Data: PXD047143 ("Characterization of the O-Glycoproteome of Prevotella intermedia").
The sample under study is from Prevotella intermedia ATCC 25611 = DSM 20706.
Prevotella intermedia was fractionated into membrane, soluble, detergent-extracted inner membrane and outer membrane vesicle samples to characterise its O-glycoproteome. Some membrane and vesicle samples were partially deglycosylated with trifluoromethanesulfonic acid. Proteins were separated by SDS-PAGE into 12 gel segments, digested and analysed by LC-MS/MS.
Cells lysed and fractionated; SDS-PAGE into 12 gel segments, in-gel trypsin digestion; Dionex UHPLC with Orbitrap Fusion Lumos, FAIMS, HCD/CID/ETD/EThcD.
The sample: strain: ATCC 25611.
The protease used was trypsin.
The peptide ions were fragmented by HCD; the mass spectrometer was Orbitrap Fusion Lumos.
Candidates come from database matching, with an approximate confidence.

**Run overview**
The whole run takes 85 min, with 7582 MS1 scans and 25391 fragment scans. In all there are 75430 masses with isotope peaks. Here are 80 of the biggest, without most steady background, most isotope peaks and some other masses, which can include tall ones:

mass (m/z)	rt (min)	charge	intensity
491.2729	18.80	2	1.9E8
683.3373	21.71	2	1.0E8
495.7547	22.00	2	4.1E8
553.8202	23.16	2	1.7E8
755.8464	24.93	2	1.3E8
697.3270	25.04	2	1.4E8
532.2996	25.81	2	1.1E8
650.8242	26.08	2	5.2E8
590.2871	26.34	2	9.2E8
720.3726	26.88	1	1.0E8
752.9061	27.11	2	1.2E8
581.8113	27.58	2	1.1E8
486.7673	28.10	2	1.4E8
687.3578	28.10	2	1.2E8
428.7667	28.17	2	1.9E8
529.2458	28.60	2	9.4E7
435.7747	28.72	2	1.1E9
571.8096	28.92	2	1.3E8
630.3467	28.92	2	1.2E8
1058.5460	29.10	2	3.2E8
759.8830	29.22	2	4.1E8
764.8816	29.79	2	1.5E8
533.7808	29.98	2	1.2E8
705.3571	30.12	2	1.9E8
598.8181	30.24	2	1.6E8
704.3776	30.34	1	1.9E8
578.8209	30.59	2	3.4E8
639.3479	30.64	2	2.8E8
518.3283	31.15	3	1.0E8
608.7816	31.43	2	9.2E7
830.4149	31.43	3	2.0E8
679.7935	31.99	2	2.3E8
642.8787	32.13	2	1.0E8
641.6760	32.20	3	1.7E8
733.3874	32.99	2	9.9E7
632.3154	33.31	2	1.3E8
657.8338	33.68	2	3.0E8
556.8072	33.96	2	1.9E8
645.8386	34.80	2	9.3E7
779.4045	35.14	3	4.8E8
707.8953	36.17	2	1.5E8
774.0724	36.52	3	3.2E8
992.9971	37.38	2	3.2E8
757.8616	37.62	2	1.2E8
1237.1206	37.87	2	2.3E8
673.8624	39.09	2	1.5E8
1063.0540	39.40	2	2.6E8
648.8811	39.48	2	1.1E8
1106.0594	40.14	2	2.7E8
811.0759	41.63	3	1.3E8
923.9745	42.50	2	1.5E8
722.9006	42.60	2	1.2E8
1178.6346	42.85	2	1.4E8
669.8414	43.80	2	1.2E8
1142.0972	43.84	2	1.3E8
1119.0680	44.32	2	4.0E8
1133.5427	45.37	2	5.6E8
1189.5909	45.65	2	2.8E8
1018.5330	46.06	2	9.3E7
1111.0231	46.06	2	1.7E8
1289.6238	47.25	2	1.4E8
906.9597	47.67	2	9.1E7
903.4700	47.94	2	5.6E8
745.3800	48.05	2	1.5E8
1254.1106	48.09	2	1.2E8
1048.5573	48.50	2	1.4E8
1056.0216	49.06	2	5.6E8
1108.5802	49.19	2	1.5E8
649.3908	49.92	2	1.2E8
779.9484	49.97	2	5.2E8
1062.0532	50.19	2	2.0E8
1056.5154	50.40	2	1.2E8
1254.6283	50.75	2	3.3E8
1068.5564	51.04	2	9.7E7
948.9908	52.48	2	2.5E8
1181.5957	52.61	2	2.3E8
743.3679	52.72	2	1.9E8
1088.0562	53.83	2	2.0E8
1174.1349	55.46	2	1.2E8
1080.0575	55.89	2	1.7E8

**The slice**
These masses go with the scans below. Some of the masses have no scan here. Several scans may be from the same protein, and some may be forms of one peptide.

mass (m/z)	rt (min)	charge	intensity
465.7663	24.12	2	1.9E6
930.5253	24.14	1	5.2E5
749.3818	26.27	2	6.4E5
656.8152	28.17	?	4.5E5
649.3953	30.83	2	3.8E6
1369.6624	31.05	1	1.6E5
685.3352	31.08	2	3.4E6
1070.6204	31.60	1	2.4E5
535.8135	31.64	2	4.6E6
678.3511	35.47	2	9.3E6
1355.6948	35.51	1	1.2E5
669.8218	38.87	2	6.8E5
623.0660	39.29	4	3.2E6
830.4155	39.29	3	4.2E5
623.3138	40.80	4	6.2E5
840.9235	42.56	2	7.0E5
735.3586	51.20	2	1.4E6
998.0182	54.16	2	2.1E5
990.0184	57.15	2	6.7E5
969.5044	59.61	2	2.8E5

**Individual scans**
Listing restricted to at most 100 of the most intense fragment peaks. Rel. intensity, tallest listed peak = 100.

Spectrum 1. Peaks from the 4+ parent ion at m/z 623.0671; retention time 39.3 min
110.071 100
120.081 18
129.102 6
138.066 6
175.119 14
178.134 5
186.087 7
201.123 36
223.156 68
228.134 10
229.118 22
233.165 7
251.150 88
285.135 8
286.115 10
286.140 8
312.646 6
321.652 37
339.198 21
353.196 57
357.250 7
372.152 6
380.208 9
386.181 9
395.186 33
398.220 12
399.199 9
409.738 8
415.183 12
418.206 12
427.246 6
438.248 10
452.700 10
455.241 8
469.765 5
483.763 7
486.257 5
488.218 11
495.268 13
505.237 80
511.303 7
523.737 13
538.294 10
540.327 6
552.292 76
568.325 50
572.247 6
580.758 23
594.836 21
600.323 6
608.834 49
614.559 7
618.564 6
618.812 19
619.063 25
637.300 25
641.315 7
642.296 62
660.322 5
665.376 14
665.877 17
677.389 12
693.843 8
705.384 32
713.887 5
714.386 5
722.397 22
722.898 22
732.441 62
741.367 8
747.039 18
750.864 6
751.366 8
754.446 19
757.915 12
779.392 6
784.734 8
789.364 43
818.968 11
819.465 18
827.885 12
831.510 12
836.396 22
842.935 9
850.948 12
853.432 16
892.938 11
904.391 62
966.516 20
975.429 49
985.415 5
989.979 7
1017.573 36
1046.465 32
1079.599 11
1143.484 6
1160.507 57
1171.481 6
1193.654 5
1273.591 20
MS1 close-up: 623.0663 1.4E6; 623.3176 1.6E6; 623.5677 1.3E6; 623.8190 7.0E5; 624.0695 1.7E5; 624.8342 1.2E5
Annotation: 175.119: y1 +R; 418.206: y3 +NE; 505.237: y4 +S; 642.296: y5 +H; 321.652: y5(2+); 789.364: y6 +F; 395.186: y6(2+); 904.391: y7 +D; 452.700: y7(2+); 975.429: y8 +A; 488.218: y8(2+); 1046.465: y9 +A; 523.737: y9(2+); 1160.507: y10 +N; 580.758: y10(2+); 1273.591: y11 +L; 637.300: y11(2+); 693.843: y12(2+) +L; 750.864: y13(2+) +N; 836.396: y15(2+) +GN; 892.938: y16(2+) +L; 641.315: y17(3+) +H; 989.979: y18(2+) +G; 660.322: y18(3+); 747.039: y20(3+) +FI; 784.734: y21(3+) +L; 251.150: b2 +HL; 398.220: b3 +F; 511.303: b4 +I; 568.325: b5 +G; 705.384: b6 +H; 353.196: b6(2+); 409.738: b7(2+) +L; 438.248: b8(2+) +G; 495.268: b9(2+) +N; 552.292: b10(2+) +N; 608.834: b11(2+) +L; 665.376: b12(2+) +L; 722.397: b13(2+) +N; 757.915: b14(2+) +A; 850.948: b16(2+) +AD; 312.646: y5-18(2+); 386.181: y6-18(2+); 1143.484: y10-17; 572.247: y10-17(2+); 827.885: y15-17(2+); 380.208: b3-18; 600.323: b11-17(2+); 713.887: b13-17(2+); 223.156: a2; 540.327: a5; 677.389: a6; 618.564: precursor-18(4+); 618.812: precursor-17(4+); 186.087: int. NA; 228.134: int. NL; 285.135: int. FH; 286.115: int. GNN; 372.152: int. NAAD; 399.199: int. LGNN; 455.241: int. FIGH; 110.071: imm. H; 120.081: imm. F; 619.063: precursor-17(4+) 13C; 665.877: b12(2+) 13C; 714.386: b13-17(2+) 13C; 722.898: b13(2+) 13C; 751.366: y13(2+) 13C
Peptide: HLFIGHLGNNLLNAADFHSNER
How sure: 99%
Source protein: Acyl-[acyl-carrier-protein] thioesterase (CLI71_11950, A0A2A6EC93)

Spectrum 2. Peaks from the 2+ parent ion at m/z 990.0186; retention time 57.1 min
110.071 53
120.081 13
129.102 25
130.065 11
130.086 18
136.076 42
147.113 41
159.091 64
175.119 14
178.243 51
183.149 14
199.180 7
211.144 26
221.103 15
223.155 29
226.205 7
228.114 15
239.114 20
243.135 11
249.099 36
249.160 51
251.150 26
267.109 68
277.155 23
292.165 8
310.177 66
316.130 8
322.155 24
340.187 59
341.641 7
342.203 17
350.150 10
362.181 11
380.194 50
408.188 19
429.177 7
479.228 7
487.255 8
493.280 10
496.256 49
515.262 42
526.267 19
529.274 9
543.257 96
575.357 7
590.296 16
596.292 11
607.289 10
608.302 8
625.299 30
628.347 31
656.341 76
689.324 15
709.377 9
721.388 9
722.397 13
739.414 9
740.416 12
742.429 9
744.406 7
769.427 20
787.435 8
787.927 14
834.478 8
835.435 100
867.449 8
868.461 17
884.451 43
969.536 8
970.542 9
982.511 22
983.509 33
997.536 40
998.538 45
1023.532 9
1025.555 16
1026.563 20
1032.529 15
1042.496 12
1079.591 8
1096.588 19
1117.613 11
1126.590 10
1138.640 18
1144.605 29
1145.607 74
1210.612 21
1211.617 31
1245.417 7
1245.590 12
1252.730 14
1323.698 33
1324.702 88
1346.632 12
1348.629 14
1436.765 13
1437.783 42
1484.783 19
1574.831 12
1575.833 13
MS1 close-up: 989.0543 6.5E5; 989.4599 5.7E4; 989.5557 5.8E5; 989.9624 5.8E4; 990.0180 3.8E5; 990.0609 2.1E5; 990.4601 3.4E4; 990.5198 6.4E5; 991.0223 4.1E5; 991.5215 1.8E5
Annotation: 147.113: y1 +K; 310.177: y2 +Y; 496.256: y3 +W; 625.299: y4 +E; 835.435: y6 +PL; 982.511: y7 +F; 1210.612: y9 +DL; 1323.698: y10 +L; 277.155: b2 +YI; 543.257: b4 +EH; 656.341: b5 +I; 769.427: b6 +L; 884.451: b7 +D; 997.536: b8 +L; 1144.605: b9 +F; 129.102: y1-18; 130.086: y1-17; 292.165: y2-18; 479.228: y3-17; 607.289: y4-18; 1126.590: b9-18; 249.160: a2; 515.262: a4; 628.347: a5; 969.536: a8; 183.149: int. PL-28; 211.144: int. PL; 223.155: int. HI-28; 239.114: int. EH-28; 243.135: int. IE; 249.099: int. EH-18; 251.150: int. HI; 267.109: int. EH; 316.130: int. EW; 322.155: int. WY-28; 340.187: int. PLE; 342.203: int. ILD; 350.150: int. WY; 362.181: int. IEH-18; 380.194: int. IEH; 487.255: int. FPLE; 493.280: int. IEHI; 526.267: int. PLEW; 110.071: imm. H; 120.081: imm. F; 136.076: imm. Y; 159.091: imm. W; 970.542: a8 13C; 998.538: b8 13C; 1211.617: y9 13C
Peptide: YIEHILDLFPLEWYK
How sure: 99%
Source protein: Acyl-[acyl-carrier-protein] thioesterase (CLI71_11950, A0A2A6EC93)

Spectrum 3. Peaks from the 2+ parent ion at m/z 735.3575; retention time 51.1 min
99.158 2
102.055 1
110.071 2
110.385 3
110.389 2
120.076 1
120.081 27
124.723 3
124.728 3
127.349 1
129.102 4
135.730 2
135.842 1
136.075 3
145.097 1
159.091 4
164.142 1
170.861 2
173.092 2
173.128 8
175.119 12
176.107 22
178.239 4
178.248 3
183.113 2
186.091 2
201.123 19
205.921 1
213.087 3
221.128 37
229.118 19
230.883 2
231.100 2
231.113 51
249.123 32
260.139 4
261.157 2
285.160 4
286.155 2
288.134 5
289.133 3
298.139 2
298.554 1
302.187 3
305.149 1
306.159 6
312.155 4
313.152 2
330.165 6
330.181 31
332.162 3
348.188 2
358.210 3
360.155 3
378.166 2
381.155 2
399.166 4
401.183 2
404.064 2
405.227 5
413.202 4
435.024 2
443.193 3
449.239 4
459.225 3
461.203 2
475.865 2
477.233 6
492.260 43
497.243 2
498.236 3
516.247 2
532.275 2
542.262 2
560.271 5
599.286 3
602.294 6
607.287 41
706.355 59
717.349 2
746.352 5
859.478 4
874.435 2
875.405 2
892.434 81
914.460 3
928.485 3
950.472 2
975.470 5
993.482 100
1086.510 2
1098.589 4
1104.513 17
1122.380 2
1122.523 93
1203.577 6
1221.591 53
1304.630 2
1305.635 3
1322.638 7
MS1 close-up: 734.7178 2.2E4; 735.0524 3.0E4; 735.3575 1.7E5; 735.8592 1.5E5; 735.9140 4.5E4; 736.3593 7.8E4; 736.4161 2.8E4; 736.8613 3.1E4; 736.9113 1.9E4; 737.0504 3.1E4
Annotation: 175.119: y1 +R; 306.159: y2 +M; 405.227: y3 +V; 492.260: y4 +S; 607.287: y5 +D; 706.355: y6 +V; 892.434: y7 +W; 993.482: y8 +T; 497.243: y8(2+); 1122.523: y9 +E; 1221.591: y10 +V; 1322.638: y11 +T; 249.123: b2 +FT; 348.188: b3 +V; 477.233: b4 +E; 289.133: y2-17; 875.405: y7-17; 975.470: y8-18; 1104.513: y9-18; 1203.577: y10-18; 602.294: y10-18(2+); 1304.630: y11-18; 231.113: b2-18; 330.181: b3-18; 459.225: b4-18; 560.271: b5-18; 746.352: b6-18; 221.128: a2; 449.239: a4; 173.128: int. TV-28; 183.113: int. TV-18; 201.123: int. TV; 229.118: int. VE; 260.139: int. TW-28; 286.155: int. WV; 288.134: int. TW; 312.155: int. TVE-18; 330.165: int. TVE; 401.183: int. WVD; 516.247: int. VETW; 102.055: imm. E; 120.081: imm. F; 159.091: imm. W; 1305.635: y11-18 13C
Peptide: FTVETWVDSVMR
How sure: 99%
Source protein: Acyl-[acyl-carrier-protein] thioesterase (CLI71_11950, A0A2A6EC93)

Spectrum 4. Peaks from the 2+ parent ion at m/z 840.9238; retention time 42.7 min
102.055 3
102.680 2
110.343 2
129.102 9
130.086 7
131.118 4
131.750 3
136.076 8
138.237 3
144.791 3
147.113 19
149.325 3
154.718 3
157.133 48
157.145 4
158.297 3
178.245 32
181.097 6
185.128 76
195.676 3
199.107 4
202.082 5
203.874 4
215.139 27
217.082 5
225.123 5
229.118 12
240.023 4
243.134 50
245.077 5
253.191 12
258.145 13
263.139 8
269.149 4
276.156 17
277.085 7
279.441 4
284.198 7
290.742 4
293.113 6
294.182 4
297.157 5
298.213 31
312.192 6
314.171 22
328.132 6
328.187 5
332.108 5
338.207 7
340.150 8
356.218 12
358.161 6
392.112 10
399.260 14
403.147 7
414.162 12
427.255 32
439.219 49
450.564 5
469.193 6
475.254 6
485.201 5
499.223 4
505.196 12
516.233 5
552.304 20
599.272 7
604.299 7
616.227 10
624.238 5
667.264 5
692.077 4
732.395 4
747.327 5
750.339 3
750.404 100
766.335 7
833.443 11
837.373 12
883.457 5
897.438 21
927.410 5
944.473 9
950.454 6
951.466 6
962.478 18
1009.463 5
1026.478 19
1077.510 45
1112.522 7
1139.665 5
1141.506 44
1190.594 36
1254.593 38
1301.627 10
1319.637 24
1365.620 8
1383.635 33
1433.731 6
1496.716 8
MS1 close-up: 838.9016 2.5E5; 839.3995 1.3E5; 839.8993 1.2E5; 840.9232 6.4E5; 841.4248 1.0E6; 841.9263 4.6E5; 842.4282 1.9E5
Annotation: 147.113: y1 +K; 276.156: y2 +E; 439.219: y3 +Y; 552.304: y4 +I; 750.404: y6 +PT; 897.438: y7 +M(+15.99); 1026.478: y8 +E; 1141.506: y9 +D; 1254.593: y10 +L; 1383.635: y11 +E; 1496.716: y12 +I; 185.128: b2 +LA; 298.213: b3 +I; 427.255: b4 +E; 129.102: y1-18; 130.086: y1-17; 258.145: y2-18; 732.395: y6-18; 833.443: y7-64; 962.478: y8-64; 1009.463: y8-17; 1077.510: y9-64; 1190.594: y10-64; 1319.637: y11-64; 1365.620: y11-18; 157.133: a2; 399.260: a4; 181.097: int. PT-18; 199.107: int. PT; 215.139: int. TI; 217.082: int. DE-28; 225.123: int. IE-18; 229.118: int. LD; 243.134: int. IE; 245.077: int. DE; 277.085: int. EM(+15.99); 293.113: int. YE; 294.182: int. PTI-18; 312.192: int. PTI; 314.171: int. AIE; 338.207: int. IEL-18; 340.150: int. ELD-18; 356.218: int. IEL; 358.161: int. ELD; 392.112: int. DEM(+15.99); 475.254: int. PTIY; 505.196: int. LDEM(+15.99); 604.299: int. PTIYE; 102.055: imm. E; 136.076: imm. Y
Peptide: LAIELDEM(+15.99)PTIYEK
How sure: 99%
Source protein: Acyl-[acyl-carrier-protein] thioesterase (CLI71_11950, A0A2A6EC93)

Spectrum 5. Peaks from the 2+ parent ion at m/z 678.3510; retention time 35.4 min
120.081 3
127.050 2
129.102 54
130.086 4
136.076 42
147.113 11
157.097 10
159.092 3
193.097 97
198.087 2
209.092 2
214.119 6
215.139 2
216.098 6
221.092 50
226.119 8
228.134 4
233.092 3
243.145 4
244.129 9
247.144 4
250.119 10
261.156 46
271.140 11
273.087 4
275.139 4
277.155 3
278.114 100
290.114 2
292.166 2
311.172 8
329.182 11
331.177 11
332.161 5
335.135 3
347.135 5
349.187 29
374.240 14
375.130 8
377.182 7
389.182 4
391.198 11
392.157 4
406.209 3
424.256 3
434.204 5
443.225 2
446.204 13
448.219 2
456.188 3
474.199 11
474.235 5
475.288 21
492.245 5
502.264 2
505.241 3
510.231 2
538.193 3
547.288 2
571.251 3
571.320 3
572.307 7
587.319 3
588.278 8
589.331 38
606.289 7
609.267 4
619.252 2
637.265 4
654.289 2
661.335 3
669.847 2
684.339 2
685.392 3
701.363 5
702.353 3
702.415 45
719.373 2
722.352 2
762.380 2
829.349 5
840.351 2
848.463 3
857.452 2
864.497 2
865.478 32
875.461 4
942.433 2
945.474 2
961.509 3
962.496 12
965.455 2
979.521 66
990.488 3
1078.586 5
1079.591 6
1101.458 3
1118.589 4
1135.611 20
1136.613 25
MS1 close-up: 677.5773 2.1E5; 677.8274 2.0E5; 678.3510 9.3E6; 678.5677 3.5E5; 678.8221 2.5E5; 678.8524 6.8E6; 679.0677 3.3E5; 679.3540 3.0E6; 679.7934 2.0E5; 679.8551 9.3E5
Annotation: 147.113: y1 +K; 261.156: y2 +N; 374.240: y3 +I; 475.288: y4 +T; 589.331: y5 +N; 702.415: y6 +L; 865.478: y7 +Y; 979.521: y8 +N; 1078.586: y9 +V; 1135.611: y10 +G; 221.092: b2 +GY; 278.114: b3 +G; 377.182: b4 +V; 654.289: b6 +NY; 129.102: y1-18; 130.086: y1-17; 243.145: y2-18; 244.129: y2-17; 571.320: y5-18; 572.307: y5-17; 685.392: y6-17; 961.509: y8-18; 962.496: y8-17; 1118.589: y10-17; 474.199: b5-17; 637.265: b6-17; 193.097: a2; 250.119: a3; 349.187: a4; 157.097: int. GV; 198.087: int. NT-18; 214.119: int. VN; 215.139: int. TI; 216.098: int. NT; 228.134: int. LN; 271.140: int. GVN; 277.155: int. YL; 311.172: int. LNT-18; 329.182: int. LNT; 391.198: int. NYL; 434.204: int. YGVN; 443.225: int. NTIN; 492.245: int. YLNT; 505.241: int. NYLN; 136.076: imm. Y; 1079.591: y9 13C; 1136.613: y10 13C
Peptide: GYGVNYLNTINK
How sure: 99%
Source protein: Acyl-[acyl-carrier-protein] thioesterase (CLI71_11950, A0A2A6EC93)

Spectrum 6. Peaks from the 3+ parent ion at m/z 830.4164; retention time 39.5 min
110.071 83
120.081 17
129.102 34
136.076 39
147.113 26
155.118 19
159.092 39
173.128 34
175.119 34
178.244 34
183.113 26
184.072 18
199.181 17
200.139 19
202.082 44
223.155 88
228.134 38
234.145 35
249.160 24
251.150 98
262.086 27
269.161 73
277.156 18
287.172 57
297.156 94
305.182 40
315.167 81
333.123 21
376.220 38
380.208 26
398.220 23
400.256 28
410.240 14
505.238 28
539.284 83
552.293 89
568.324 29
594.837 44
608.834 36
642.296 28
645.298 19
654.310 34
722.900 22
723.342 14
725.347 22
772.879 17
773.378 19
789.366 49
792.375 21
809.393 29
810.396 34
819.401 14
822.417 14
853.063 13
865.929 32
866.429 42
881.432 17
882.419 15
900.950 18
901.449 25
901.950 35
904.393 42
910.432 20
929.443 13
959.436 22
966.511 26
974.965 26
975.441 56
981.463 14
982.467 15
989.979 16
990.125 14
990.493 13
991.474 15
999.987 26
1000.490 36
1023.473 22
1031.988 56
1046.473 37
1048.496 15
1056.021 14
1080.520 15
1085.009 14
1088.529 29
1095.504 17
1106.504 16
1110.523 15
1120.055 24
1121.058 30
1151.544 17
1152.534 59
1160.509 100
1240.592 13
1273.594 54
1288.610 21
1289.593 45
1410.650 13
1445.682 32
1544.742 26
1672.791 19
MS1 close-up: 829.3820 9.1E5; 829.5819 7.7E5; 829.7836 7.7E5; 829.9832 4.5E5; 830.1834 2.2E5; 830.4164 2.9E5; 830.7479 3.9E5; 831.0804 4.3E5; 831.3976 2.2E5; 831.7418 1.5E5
The same neutral mass as scan 1, in a different charge state and at about the same time. Recurring here: scan 1's y4, y5, y6, y7, y9, y10, y11 and y18(2+).
Annotation: 175.119: y1 +R; 505.238: y4 +SNE; 642.296: y5 +H; 789.366: y6 +F; 904.393: y7 +D; 1046.473: y9 +AA; 1160.509: y10 +N; 1273.594: y11 +L; 989.979: y18(2+); 1120.055: y20(2+) +FI; 251.150: b2 +HL; 398.220: b3 +F; 568.324: b5 +IG; 552.293: b10(2+); 608.834: b11(2+) +L; 981.463: y18-17(2+); 380.208: b3-18; 223.155: a2; 110.071: imm. H; 120.081: imm. F
Peptide: HLFIGHLGNNLLNAADFHSNER
How sure: 99%
Source protein: Acyl-[acyl-carrier-protein] thioesterase (CLI71_11950, A0A2A6EC93)

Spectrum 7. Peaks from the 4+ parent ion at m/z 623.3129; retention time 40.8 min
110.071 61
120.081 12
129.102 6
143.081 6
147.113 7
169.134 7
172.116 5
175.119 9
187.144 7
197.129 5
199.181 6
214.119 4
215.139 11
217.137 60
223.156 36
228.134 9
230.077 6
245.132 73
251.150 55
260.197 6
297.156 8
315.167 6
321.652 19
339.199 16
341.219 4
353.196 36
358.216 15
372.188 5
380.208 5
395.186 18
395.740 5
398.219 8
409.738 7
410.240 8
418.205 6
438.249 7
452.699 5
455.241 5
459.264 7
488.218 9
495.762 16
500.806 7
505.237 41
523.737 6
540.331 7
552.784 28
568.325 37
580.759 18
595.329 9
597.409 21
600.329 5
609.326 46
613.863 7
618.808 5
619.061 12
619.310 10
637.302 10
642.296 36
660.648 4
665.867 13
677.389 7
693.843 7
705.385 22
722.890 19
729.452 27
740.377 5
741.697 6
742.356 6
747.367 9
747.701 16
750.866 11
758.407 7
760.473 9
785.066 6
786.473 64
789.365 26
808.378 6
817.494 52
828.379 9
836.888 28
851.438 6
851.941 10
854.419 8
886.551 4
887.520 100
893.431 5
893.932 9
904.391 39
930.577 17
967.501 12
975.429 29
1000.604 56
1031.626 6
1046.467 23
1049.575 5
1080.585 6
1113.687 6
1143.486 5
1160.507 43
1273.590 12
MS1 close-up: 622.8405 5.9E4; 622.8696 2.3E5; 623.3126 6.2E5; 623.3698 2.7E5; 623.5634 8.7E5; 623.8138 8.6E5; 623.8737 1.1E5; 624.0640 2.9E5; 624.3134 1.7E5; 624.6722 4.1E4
Relative to scan 1, the neutral mass is about 0.98 Da heavier. Shared peaks include scan 1's y9, y9(2+), y10, y10(2+), y11, y11(2+), y12(2+) and y13(2+). Moved by the same mass, divided by the ion's charge: that scan's b9(2+) to 495.762, b10(2+) to 552.784, b11(2+) to 609.326, b12(2+) to 665.867, b13(2+) to 722.890.
Annotation: 175.119: y1 +R; 418.205: y3 +NE; 505.237: y4 +S; 642.296: y5 +H; 321.652: y5(2+); 789.365: y6 +F; 395.186: y6(2+); 904.391: y7 +D; 452.699: y7(2+); 975.429: y8 +A; 488.218: y8(2+); 1046.467: y9 +A; 523.737: y9(2+); 1160.507: y10 +N; 580.759: y10(2+); 1273.590: y11 +L; 637.302: y11(2+); 693.843: y12(2+) +L; 750.866: y13(2+) +N; 808.378: y14(2+) +N(+0.98); 836.888: y15(2+) +G; 893.431: y16(2+) +L; 660.648: y18(3+) +GH; 747.367: y20(3+) +FI; 785.066: y21(3+) +L; 251.150: b2 +HL; 398.219: b3 +F; 568.325: b5 +IG; 705.385: b6 +H; 353.196: b6(2+); 409.738: b7(2+) +L; 438.249: b8(2+) +G; 495.762: b9(2+) +N(+0.98); 552.784: b10(2+) +N; 609.326: b11(2+) +L; 665.867: b12(2+) +L; 722.890: b13(2+) +N; 758.407: b14(2+) +A; 851.438: b16(2+) +AD; 1143.486: y10-17; 742.356: y13-17(2+); 828.379: y15-17(2+); 380.208: b3-18; 223.156: a2; 540.331: a5; 677.389: a6; 618.808: precursor-18(4+); 619.061: precursor-17(4+); 143.081: int. AA; 228.134: int. NL; 230.077: int. N(+0.98)N; 341.219: int. NLL; 455.241: int. FIGH; 110.071: imm. H; 120.081: imm. F; 619.310: precursor-17(4+) 13C; 747.701: y20(3+) 13C; 851.941: b16(2+) 13C; 893.932: y16(2+) 13C
Peptide: HLFIGHLGN(+0.98)NLLNAADFHSNER
How sure: 98%
Source protein: Acyl-[acyl-carrier-protein] thioesterase (CLI71_11950, A0A2A6EC93)

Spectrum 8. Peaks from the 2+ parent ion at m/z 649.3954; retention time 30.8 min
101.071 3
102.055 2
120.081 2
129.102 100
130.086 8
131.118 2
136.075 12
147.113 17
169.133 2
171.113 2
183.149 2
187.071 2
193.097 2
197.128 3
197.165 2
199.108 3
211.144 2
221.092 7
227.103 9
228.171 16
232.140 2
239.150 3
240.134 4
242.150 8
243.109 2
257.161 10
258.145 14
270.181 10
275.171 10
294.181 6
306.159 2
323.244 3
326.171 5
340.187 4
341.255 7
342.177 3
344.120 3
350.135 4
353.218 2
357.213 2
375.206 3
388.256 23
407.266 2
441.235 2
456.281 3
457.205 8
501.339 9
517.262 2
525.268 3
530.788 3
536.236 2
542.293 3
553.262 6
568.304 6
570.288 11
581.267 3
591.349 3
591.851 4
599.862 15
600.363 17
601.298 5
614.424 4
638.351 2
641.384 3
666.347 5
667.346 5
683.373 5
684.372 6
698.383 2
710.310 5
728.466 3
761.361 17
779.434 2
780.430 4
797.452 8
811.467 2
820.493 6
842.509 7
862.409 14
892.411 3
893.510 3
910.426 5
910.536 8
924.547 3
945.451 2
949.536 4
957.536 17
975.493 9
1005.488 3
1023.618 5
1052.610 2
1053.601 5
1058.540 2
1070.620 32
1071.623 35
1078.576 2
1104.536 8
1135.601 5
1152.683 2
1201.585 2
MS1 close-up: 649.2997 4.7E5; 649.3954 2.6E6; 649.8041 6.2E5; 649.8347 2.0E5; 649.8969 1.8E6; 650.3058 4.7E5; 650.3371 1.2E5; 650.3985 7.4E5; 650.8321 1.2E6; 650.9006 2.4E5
Annotation: 147.113: y1 +K; 275.171: y2 +Q; 388.256: y3 +L; 501.339: y4 +I; 614.424: y5 +L; 728.466: y6 +N; 842.509: y7 +N; 957.536: y8 +D; 1070.620: y9 +L; 599.862: y10(2+) +K; 228.171: b2 +VK; 341.255: b3 +L; 456.281: b4 +D; 684.372: b6 +NN; 797.452: b7 +L; 910.536: b8 +I; 1023.618: b9 +L; 129.102: y1-18; 130.086: y1-17; 257.161: y2-18; 258.145: y2-17; 1052.610: y9-18; 1053.601: y9-17; 591.349: y10-17(2+); 211.144: b2-17; 323.244: b3-18; 667.346: b6-17; 779.434: b7-18; 780.430: b7-17; 893.510: b8-17; 342.177: int. NNL; 344.120: int. DNN; 357.213: int. KLD; 457.205: int. LDNN; 101.071: imm. Q; 600.363: y10(2+) 13C; 1071.623: y9 13C
Peptide: VKLDNNLILQK
How sure: 99%
Source protein: Acyl-[acyl-carrier-protein] thioesterase (CLI71_11950, A0A2A6EC93)

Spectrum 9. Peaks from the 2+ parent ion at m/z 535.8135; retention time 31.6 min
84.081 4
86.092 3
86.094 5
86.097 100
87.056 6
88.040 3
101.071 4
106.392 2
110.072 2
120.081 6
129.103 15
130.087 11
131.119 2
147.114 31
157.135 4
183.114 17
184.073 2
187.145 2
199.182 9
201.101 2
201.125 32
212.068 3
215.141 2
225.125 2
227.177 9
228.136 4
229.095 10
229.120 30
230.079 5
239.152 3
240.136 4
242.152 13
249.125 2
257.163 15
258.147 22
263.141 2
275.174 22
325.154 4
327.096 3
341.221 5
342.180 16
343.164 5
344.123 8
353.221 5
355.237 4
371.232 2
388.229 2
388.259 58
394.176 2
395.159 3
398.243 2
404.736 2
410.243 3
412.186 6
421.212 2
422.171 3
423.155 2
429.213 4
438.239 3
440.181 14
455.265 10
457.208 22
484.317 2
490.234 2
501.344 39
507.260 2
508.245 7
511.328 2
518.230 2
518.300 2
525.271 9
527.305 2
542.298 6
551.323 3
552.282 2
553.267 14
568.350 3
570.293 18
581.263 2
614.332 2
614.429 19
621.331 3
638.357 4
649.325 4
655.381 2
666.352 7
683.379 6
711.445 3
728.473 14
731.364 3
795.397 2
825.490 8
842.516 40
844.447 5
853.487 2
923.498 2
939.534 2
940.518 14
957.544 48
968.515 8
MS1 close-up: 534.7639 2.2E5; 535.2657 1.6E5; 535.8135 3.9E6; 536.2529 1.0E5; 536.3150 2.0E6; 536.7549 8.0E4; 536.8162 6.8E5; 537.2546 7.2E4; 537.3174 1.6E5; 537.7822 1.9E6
Against scan 8, this peptide measures about 227.16 Da lighter. Recurring here: scan 8's y1, y2, y3, y4, y5, y6, y7 and y8. Moved by the same mass: scan 8's b4 to 229.120 (b2 here), b6 to 457.208 (b4 here), b7 to 570.293 (b5 here), b8 to 683.379 (b6 here).
Annotation: 147.114: y1 +K; 275.174: y2 +Q; 388.259: y3 +L; 501.344: y4 +I; 614.429: y5 +L; 728.473: y6 +N; 842.516: y7 +N; 957.544: y8 +D; 229.120: b2 +LD; 343.164: b3 +N; 457.208: b4 +N; 570.293: b5 +L; 683.379: b6 +I; 129.103: y1-18; 130.087: y1-17; 257.163: y2-18; 258.147: y2-17; 371.232: y3-17; 484.317: y4-17; 711.445: y6-17; 825.490: y7-17; 939.534: y8-18; 940.518: y8-17; 325.154: b3-18; 440.181: b4-17; 552.282: b5-18; 553.267: b5-17; 666.352: b6-17; 201.125: a2; 429.213: a4; 542.298: a5; 655.381: a6; 527.305: precursor-17(2+); 199.182: int. LI-28; 201.101: int. NN-28; 227.177: int. LI; 228.136: int. NL; 229.095: int. NN; 230.079: int. DN; 242.152: int. LQ; 341.221: int. NLI; 342.180: int. NNL; 344.123: int. DNN; 355.237: int. ILQ; 455.265: int. NNLI; 84.081: imm. K-17; 86.097: imm. L/I; 87.056: imm. N; 88.040: imm. D; 101.071: imm. Q
Peptide: LDNNLILQK
How sure: 99%
Source protein: Acyl-[acyl-carrier-protein] thioesterase (CLI71_11950, A0A2A6EC93)

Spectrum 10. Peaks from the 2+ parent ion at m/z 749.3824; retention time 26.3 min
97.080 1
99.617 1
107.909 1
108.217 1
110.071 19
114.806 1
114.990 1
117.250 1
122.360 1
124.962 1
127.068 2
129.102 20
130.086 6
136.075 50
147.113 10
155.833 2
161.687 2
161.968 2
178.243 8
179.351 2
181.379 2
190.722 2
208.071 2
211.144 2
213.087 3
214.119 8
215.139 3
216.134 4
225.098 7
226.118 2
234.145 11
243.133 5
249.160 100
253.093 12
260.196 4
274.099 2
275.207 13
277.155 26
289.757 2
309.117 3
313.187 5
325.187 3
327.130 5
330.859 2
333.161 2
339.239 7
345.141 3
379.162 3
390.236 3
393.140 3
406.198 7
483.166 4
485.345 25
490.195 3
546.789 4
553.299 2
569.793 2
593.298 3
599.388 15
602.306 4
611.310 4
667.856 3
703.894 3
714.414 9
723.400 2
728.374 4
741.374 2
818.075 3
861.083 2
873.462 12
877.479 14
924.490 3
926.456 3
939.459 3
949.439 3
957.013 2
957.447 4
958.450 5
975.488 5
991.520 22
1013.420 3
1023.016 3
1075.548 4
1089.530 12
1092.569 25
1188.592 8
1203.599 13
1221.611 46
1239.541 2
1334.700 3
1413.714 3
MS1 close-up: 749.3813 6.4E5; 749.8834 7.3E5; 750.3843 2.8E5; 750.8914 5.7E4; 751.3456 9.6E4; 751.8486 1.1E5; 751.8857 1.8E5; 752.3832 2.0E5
Annotation: 147.113: y1 +K; 275.207: y2 +K; 485.345: y4 +PI; 599.388: y5 +N; 714.414: y6 +D; 877.479: y7 +Y; 991.520: y8 +N; 1092.569: y9 +T; 546.789: y9(2+); 1221.611: y10 +E; 611.310: y10(2+); 1334.700: y11 +I; 667.856: y11(2+); 277.155: b2 +YI; 406.198: b3 +E; 1013.420: b8; 129.102: y1-18; 130.086: y1-17; 1075.548: y9-17; 1203.599: y10-18; 602.306: y10-18(2+); 249.160: a2; 211.144: int. PI; 215.139: int. IE-28; 243.133: int. IE; 325.187: int. NPI; 327.130: int. DNP; 339.239: int. PIK; 345.141: int. ETN; 379.162: int. TNY; 393.140: int. NYD; 490.195: int. YDNP; 136.075: imm. Y
Peptide: YIETNYDNPIKK
How sure: 99%
Source protein: Acyl-[acyl-carrier-protein] thioesterase (CLI71_11950, A0A2A6EC93)

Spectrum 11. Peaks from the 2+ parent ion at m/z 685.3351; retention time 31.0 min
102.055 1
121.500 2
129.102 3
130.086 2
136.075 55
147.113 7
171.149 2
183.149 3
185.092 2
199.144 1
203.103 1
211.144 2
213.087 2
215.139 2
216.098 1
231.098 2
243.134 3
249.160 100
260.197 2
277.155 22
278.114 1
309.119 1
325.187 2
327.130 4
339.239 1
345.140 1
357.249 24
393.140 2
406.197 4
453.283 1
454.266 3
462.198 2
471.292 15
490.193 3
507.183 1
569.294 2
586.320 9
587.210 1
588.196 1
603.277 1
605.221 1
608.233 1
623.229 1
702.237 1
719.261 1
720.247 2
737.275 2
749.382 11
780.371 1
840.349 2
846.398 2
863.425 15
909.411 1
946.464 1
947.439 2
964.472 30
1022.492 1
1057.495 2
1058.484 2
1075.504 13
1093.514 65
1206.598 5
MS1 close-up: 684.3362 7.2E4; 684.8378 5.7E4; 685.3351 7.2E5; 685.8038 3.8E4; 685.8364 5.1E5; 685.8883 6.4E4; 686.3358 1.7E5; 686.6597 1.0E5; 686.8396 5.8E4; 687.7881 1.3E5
Compared with scan 10, this peptide measures about 128.09 Da lighter. Shared peaks include that scan's b2, b3 and y1. Shifted by that mass: scan 10's y4 to 357.249 (y3 here), y5 to 471.292 (y4 here), y6 to 586.320 (y5 here), y7 to 749.382 (y6 here), y8 to 863.425 (y7 here).
Annotation: 147.113: y1 +K; 260.197: y2 +I; 357.249: y3 +P; 471.292: y4 +N; 586.320: y5 +D; 749.382: y6 +Y; 863.425: y7 +N; 964.472: y8 +T; 1093.514: y9 +E; 1206.598: y10 +I; 277.155: b2 +YI; 406.197: b3 +E; 129.102: y1-18; 130.086: y1-17; 339.239: y3-18; 453.283: y4-18; 454.266: y4-17; 569.294: y5-17; 846.398: y7-17; 946.464: y8-18; 947.439: y8-17; 1075.504: y9-18; 603.277: b5-18; 249.160: a2; 183.149: int. PI-28; 203.103: int. ET-28; 211.144: int. PI; 213.087: int. ET-18; 215.139: int. IE-28; 216.098: int. TN; 231.098: int. ET; 243.134: int. IE; 278.114: int. NY; 325.187: int. NPI; 327.130: int. DNP; 345.140: int. ETN; 393.140: int. NYD; 490.193: int. YDNP; 507.183: int. NYDN; 102.055: imm. E; 136.075: imm. Y
Peptide: YIETNYDNPIK
How sure: 99%
Source protein: Acyl-[acyl-carrier-protein] thioesterase (CLI71_11950, A0A2A6EC93)

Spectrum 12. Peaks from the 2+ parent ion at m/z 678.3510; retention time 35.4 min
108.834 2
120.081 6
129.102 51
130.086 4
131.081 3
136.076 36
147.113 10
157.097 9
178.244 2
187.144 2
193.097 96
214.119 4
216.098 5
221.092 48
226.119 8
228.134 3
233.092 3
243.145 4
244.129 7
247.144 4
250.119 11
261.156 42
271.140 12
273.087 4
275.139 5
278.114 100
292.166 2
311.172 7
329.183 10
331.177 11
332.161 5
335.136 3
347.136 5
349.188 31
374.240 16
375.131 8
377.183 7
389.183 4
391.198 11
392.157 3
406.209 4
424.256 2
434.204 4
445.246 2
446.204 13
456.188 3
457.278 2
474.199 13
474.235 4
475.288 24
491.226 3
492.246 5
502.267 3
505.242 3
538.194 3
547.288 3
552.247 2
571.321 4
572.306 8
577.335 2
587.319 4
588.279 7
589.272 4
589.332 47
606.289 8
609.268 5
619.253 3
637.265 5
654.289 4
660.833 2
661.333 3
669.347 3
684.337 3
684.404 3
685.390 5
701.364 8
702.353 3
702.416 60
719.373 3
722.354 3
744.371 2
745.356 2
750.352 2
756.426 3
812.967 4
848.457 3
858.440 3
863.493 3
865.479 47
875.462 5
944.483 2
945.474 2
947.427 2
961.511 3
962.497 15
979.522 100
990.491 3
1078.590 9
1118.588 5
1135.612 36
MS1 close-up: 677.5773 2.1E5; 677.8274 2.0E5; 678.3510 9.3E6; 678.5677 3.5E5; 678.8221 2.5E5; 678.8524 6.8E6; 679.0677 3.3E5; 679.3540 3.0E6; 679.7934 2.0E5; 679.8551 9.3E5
The same precursor as scan 5 and at about the same time. Shared peaks include that scan's y3, y4, y5, y6, y7, y8, y9 and y10.
Annotation: 147.113: y1 +K; 261.156: y2 +N; 374.240: y3 +I; 475.288: y4 +T; 589.332: y5 +N; 702.416: y6 +L; 865.479: y7 +Y; 979.522: y8 +N; 1078.590: y9 +V; 1135.612: y10 +G; 221.092: b2 +GY; 278.114: b3 +G; 377.183: b4 +V; 491.226: b5 +N; 654.289: b6 +Y; 129.102: y1-18; 130.086: y1-17; 243.145: y2-18; 244.129: y2-17; 457.278: y4-18; 571.321: y5-18; 572.306: y5-17; 684.404: y6-18; 685.390: y6-17; 848.457: y7-17; 961.511: y8-18; 962.497: y8-17; 1118.588: y10-17; 474.199: b5-17; 637.265: b6-17; 750.352: b7-17; 193.097: a2; 250.119: a3; 349.188: a4; 669.347: precursor-18(2+); 157.097: int. GV; 214.119: int. VN; 216.098: int. NT; 228.134: int. LN; 271.140: int. GVN; 311.172: int. LNT-18; 329.183: int. LNT; 391.198: int. NYL; 434.204: int. YGVN; 492.246: int. YLNT; 505.242: int. NYLN; 136.076: imm. Y
Peptide: GYGVNYLNTINK
How sure: 99%
Source protein: Acyl-[acyl-carrier-protein] thioesterase (CLI71_11950, A0A2A6EC93)

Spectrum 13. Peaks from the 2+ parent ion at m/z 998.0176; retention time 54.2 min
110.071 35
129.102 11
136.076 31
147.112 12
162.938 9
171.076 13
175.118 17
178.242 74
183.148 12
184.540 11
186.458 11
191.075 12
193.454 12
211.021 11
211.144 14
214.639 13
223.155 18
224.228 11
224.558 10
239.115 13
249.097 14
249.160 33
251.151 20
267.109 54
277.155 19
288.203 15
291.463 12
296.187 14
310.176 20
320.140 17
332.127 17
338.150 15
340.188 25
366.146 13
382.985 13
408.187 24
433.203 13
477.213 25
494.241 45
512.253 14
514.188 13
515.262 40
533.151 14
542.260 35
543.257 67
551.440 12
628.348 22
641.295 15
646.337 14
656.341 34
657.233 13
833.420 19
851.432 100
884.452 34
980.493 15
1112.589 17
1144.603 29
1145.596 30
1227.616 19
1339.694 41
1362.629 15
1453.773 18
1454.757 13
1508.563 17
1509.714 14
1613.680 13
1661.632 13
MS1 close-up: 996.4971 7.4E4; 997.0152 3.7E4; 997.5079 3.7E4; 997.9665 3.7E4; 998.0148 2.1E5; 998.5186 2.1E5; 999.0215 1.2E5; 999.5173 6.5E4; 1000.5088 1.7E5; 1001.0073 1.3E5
Relative to scan 2, the neutral mass is about 16.00 Da heavier. Shared peaks include scan 2's b2, b4, b5, b7, b9, y1 and y2. Shifted by that mass: that scan's y3 to 512.253, y4 to 641.295, y6 to 851.432, y10 to 1339.694.
Annotation: 147.112: y1 +K; 310.176: y2 +Y; 512.253: y3 +W(+15.99); 641.295: y4 +E; 851.432: y6 +PL; 1339.694: y10; 277.155: b2 +YI; 543.257: b4 +EH; 656.341: b5 +I; 884.452: b7 +LD; 1144.603: b9 +LF; 129.102: y1-18; 494.241: y3-18; 833.420: y6-18; 980.493: y7-18; 249.160: a2; 515.262: a4; 628.348: a5; 340.188: int. PLE; 542.260: int. PLEW(+15.99); 110.071: imm. H; 136.076: imm. Y; 1145.596: b9 13C
Peptide: YIEHILDLFPLEW(+15.99)YK
How sure: 90%
Source protein: Acyl-[acyl-carrier-protein] thioesterase (CLI71_11950, A0A2A6EC93)

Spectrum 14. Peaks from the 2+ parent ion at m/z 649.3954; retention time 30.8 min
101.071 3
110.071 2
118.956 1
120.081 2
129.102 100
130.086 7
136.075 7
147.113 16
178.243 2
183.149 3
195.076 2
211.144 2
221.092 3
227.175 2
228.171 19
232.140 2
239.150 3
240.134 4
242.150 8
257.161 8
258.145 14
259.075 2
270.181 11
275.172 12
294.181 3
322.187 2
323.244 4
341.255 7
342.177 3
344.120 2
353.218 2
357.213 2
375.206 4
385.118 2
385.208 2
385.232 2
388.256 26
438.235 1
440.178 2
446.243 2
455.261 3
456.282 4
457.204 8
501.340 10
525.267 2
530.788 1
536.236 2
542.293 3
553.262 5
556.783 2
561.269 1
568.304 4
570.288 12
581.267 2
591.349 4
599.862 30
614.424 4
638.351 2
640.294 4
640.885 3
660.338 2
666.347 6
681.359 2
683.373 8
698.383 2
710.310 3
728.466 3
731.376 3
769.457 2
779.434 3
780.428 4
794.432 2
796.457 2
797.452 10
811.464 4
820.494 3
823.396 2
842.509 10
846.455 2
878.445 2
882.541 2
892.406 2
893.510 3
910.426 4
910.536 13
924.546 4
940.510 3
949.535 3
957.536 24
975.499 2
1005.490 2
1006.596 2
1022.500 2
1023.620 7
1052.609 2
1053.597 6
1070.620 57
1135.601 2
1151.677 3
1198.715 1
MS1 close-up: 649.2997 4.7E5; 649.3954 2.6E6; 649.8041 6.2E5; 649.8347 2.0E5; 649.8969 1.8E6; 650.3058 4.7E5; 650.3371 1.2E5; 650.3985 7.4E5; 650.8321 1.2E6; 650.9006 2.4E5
Same precursor as scan 8 and at about the same time. Recurring here: scan 8's y3, y4, y5, y6, y7, y8, y9 and y10(2+).
Annotation: 147.113: y1 +K; 275.172: y2 +Q; 388.256: y3 +L; 501.340: y4 +I; 614.424: y5 +L; 728.466: y6 +N; 842.509: y7 +N; 957.536: y8 +D; 1070.620: y9 +L; 1198.715: y10 +K; 599.862: y10(2+); 228.171: b2 +VK; 341.255: b3 +L; 456.282: b4 +D; 797.452: b7 +NNL; 910.536: b8 +I; 1023.620: b9 +L; 1151.677: b10 +Q; 129.102: y1-18; 130.086: y1-17; 257.161: y2-18; 258.145: y2-17; 940.510: y8-17; 1052.609: y9-18; 1053.597: y9-17; 591.349: y10-17(2+); 211.144: b2-17; 323.244: b3-18; 779.434: b7-18; 780.428: b7-17; 893.510: b8-17; 1006.596: b9-17; 769.457: a7; 882.541: a8; 640.885: precursor-17(2+); 227.175: int. LI; 242.150: int. LQ; 342.177: int. NNL; 344.120: int. DNN; 357.213: int. KLD; 455.261: int. NNLI; 457.204: int. LDNN; 101.071: imm. Q
Peptide: VKLDNNLILQK
How sure: 99%
Source protein: Acyl-[acyl-carrier-protein] thioesterase (CLI71_11950, A0A2A6EC93)

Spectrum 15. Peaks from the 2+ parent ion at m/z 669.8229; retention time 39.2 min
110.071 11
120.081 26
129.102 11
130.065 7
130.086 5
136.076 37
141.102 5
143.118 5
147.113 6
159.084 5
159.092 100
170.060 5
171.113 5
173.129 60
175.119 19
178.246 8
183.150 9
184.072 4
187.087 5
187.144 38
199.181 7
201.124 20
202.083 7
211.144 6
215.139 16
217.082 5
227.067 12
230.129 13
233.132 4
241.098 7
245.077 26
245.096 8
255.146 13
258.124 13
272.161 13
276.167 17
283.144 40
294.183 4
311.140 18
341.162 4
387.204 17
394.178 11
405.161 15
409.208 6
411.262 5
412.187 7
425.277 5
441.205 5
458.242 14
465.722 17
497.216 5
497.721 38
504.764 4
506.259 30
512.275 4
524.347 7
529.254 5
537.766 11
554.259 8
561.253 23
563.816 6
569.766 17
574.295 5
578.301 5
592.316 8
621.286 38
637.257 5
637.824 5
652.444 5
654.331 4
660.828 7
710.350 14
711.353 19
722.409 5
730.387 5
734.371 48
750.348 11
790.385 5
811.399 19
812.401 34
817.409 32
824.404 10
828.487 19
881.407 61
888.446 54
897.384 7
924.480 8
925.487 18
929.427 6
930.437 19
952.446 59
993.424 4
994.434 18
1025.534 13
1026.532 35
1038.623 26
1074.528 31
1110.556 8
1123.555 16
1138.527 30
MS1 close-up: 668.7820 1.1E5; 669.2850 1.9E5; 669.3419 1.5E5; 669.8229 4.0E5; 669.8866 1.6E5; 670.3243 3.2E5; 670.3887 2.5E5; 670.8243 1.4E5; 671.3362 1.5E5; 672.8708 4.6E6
Annotation: 175.119: y1 +R; 276.167: y2 +T; 506.259: y4 +TE; 621.286: y5 +D; 734.371: y6 +I; 881.407: y7 +M(+15.99); 441.205: y7(2+); 952.446: y8 +A; 1138.527: y9 +W; 569.766: y9(2+); 201.124: b2 +SI; 387.204: b3 +W; 458.242: b4 +A; 817.409: y7-64; 409.208: y7-64(2+); 888.446: y8-64; 1074.528: y9-64; 537.766: y9-64(2+); 561.253: y9-17(2+); 173.129: a2; 637.824: precursor-64(2+); 405.161: int. WAM(+15.99); 159.092: imm. W
Peptide: SIWAM(+15.99)IDTETR
How sure: 99%
Source protein: Acyl-[acyl-carrier-protein] thioesterase (CLI71_11950, A0A2A6EC93)
Probably co-isolated: YFTLTGVSYER, charge 2, m/z 668.33; its peaks: 311.140: b2; 412.187: b3; 554.259: y4; 710.350: y6; 811.399: y7; 924.480: y8; 1025.534: y9

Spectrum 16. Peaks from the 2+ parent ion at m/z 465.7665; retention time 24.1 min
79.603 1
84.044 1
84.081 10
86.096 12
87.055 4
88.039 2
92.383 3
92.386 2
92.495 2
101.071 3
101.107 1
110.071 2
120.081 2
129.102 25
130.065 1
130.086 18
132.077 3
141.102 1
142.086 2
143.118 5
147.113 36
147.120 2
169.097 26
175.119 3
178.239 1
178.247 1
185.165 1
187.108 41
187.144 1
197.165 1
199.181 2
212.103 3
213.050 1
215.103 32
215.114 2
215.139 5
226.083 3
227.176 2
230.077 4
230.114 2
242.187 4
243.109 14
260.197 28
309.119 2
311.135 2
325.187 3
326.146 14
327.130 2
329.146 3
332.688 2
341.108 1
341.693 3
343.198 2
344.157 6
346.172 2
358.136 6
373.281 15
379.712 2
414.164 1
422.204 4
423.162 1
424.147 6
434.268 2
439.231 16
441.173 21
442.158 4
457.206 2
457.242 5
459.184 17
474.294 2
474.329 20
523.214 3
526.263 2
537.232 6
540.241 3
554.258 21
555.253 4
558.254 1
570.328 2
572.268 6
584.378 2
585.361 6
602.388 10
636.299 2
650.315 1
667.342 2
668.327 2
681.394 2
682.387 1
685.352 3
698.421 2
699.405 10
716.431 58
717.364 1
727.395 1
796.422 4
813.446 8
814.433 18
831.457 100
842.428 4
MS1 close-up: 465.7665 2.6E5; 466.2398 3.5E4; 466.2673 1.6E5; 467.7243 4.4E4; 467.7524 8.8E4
Annotation: 147.113: y1 +K; 260.197: y2 +L; 373.281: y3 +I; 474.329: y4 +T; 602.388: y5 +Q; 716.431: y6 +N; 831.457: y7 +D; 215.103: b2 +VD; 329.146: b3 +N; 457.206: b4 +Q; 558.254: b5 +T; 129.102: y1-18; 130.086: y1-17; 242.187: y2-18; 584.378: y5-18; 585.361: y5-17; 698.421: y6-18; 699.405: y6-17; 813.446: y7-18; 814.433: y7-17; 311.135: b3-18; 540.241: b5-18; 187.108: a2; 187.144: int. TI-28; 199.181: int. IL-28; 212.103: int. QT-18; 215.114: int. NQ-28; 215.139: int. TI; 227.176: int. IL; 230.077: int. DN; 230.114: int. QT; 243.109: int. NQ; 325.187: int. QTI-18; 326.146: int. NQT-18; 343.198: int. QTI; 344.157: int. NQT; 358.136: int. DNQ; 457.242: int. NQTI; 459.184: int. DNQT; 84.044: imm. Q-17; 84.081: imm. K-17; 86.096: imm. L/I; 87.055: imm. N; 88.039: imm. D; 101.071: imm. Q; 101.107: imm. K
Peptide: VDNQTILK
How sure: 99%
Source protein: Acyl-[acyl-carrier-protein] thioesterase (CLI71_11950, A0A2A6EC93)

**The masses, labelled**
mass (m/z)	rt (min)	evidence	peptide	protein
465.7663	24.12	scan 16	VDNQTILK	Acyl-[acyl-carrier-protein] thioesterase (A0A2A6EC93)
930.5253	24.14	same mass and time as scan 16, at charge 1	VDNQTILK	Acyl-[acyl-carrier-protein] thioesterase (A0A2A6EC93)
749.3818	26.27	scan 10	YIETNYDNPIKK	Acyl-[acyl-carrier-protein] thioesterase (A0A2A6EC93)
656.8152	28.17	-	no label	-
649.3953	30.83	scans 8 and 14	VKLDNNLILQK	Acyl-[acyl-carrier-protein] thioesterase (A0A2A6EC93)
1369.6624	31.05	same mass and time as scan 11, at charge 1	YIETNYDNPIK	Acyl-[acyl-carrier-protein] thioesterase (A0A2A6EC93)
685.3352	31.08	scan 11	YIETNYDNPIK	Acyl-[acyl-carrier-protein] thioesterase (A0A2A6EC93)
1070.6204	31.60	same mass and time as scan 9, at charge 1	LDNNLILQK	Acyl-[acyl-carrier-protein] thioesterase (A0A2A6EC93)
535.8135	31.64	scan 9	LDNNLILQK	Acyl-[acyl-carrier-protein] thioesterase (A0A2A6EC93)
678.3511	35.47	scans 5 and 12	GYGVNYLNTINK	Acyl-[acyl-carrier-protein] thioesterase (A0A2A6EC93)
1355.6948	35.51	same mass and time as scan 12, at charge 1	GYGVNYLNTINK	Acyl-[acyl-carrier-protein] thioesterase (A0A2A6EC93)
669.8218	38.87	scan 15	SIWAM(+15.99)IDTETR	Acyl-[acyl-carrier-protein] thioesterase (A0A2A6EC93)
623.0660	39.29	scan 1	HLFIGHLGNNLLNAADFHSNER	Acyl-[acyl-carrier-protein] thioesterase (A0A2A6EC93)
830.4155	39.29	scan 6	HLFIGHLGNNLLNAADFHSNER	Acyl-[acyl-carrier-protein] thioesterase (A0A2A6EC93)
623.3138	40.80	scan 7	HLFIGHLGN(+0.98)NLLNAADFHSNER	Acyl-[acyl-carrier-protein] thioesterase (A0A2A6EC93)
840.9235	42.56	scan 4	LAIELDEM(+15.99)PTIYEK	Acyl-[acyl-carrier-protein] thioesterase (A0A2A6EC93)
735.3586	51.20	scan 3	FTVETWVDSVMR	Acyl-[acyl-carrier-protein] thioesterase (A0A2A6EC93)
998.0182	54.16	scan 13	YIEHILDLFPLEW(+15.99)YK	Acyl-[acyl-carrier-protein] thioesterase (A0A2A6EC93)
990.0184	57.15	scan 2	YIEHILDLFPLEWYK	Acyl-[acyl-carrier-protein] thioesterase (A0A2A6EC93)
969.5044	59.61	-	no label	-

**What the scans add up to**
- Scans 1, 2, 3, 4, 5, 6, 7, 8, 9, 10, 11, 12, 13, 14, 15 and 16: 11 peptides of Acyl-[acyl-carrier-protein] thioesterase (CLI71_11950, A0A2A6EC93). These scans cover residues 40-73, 80-105, 127-137, 145-164, 168-178 and 198-212 of its 271 residues.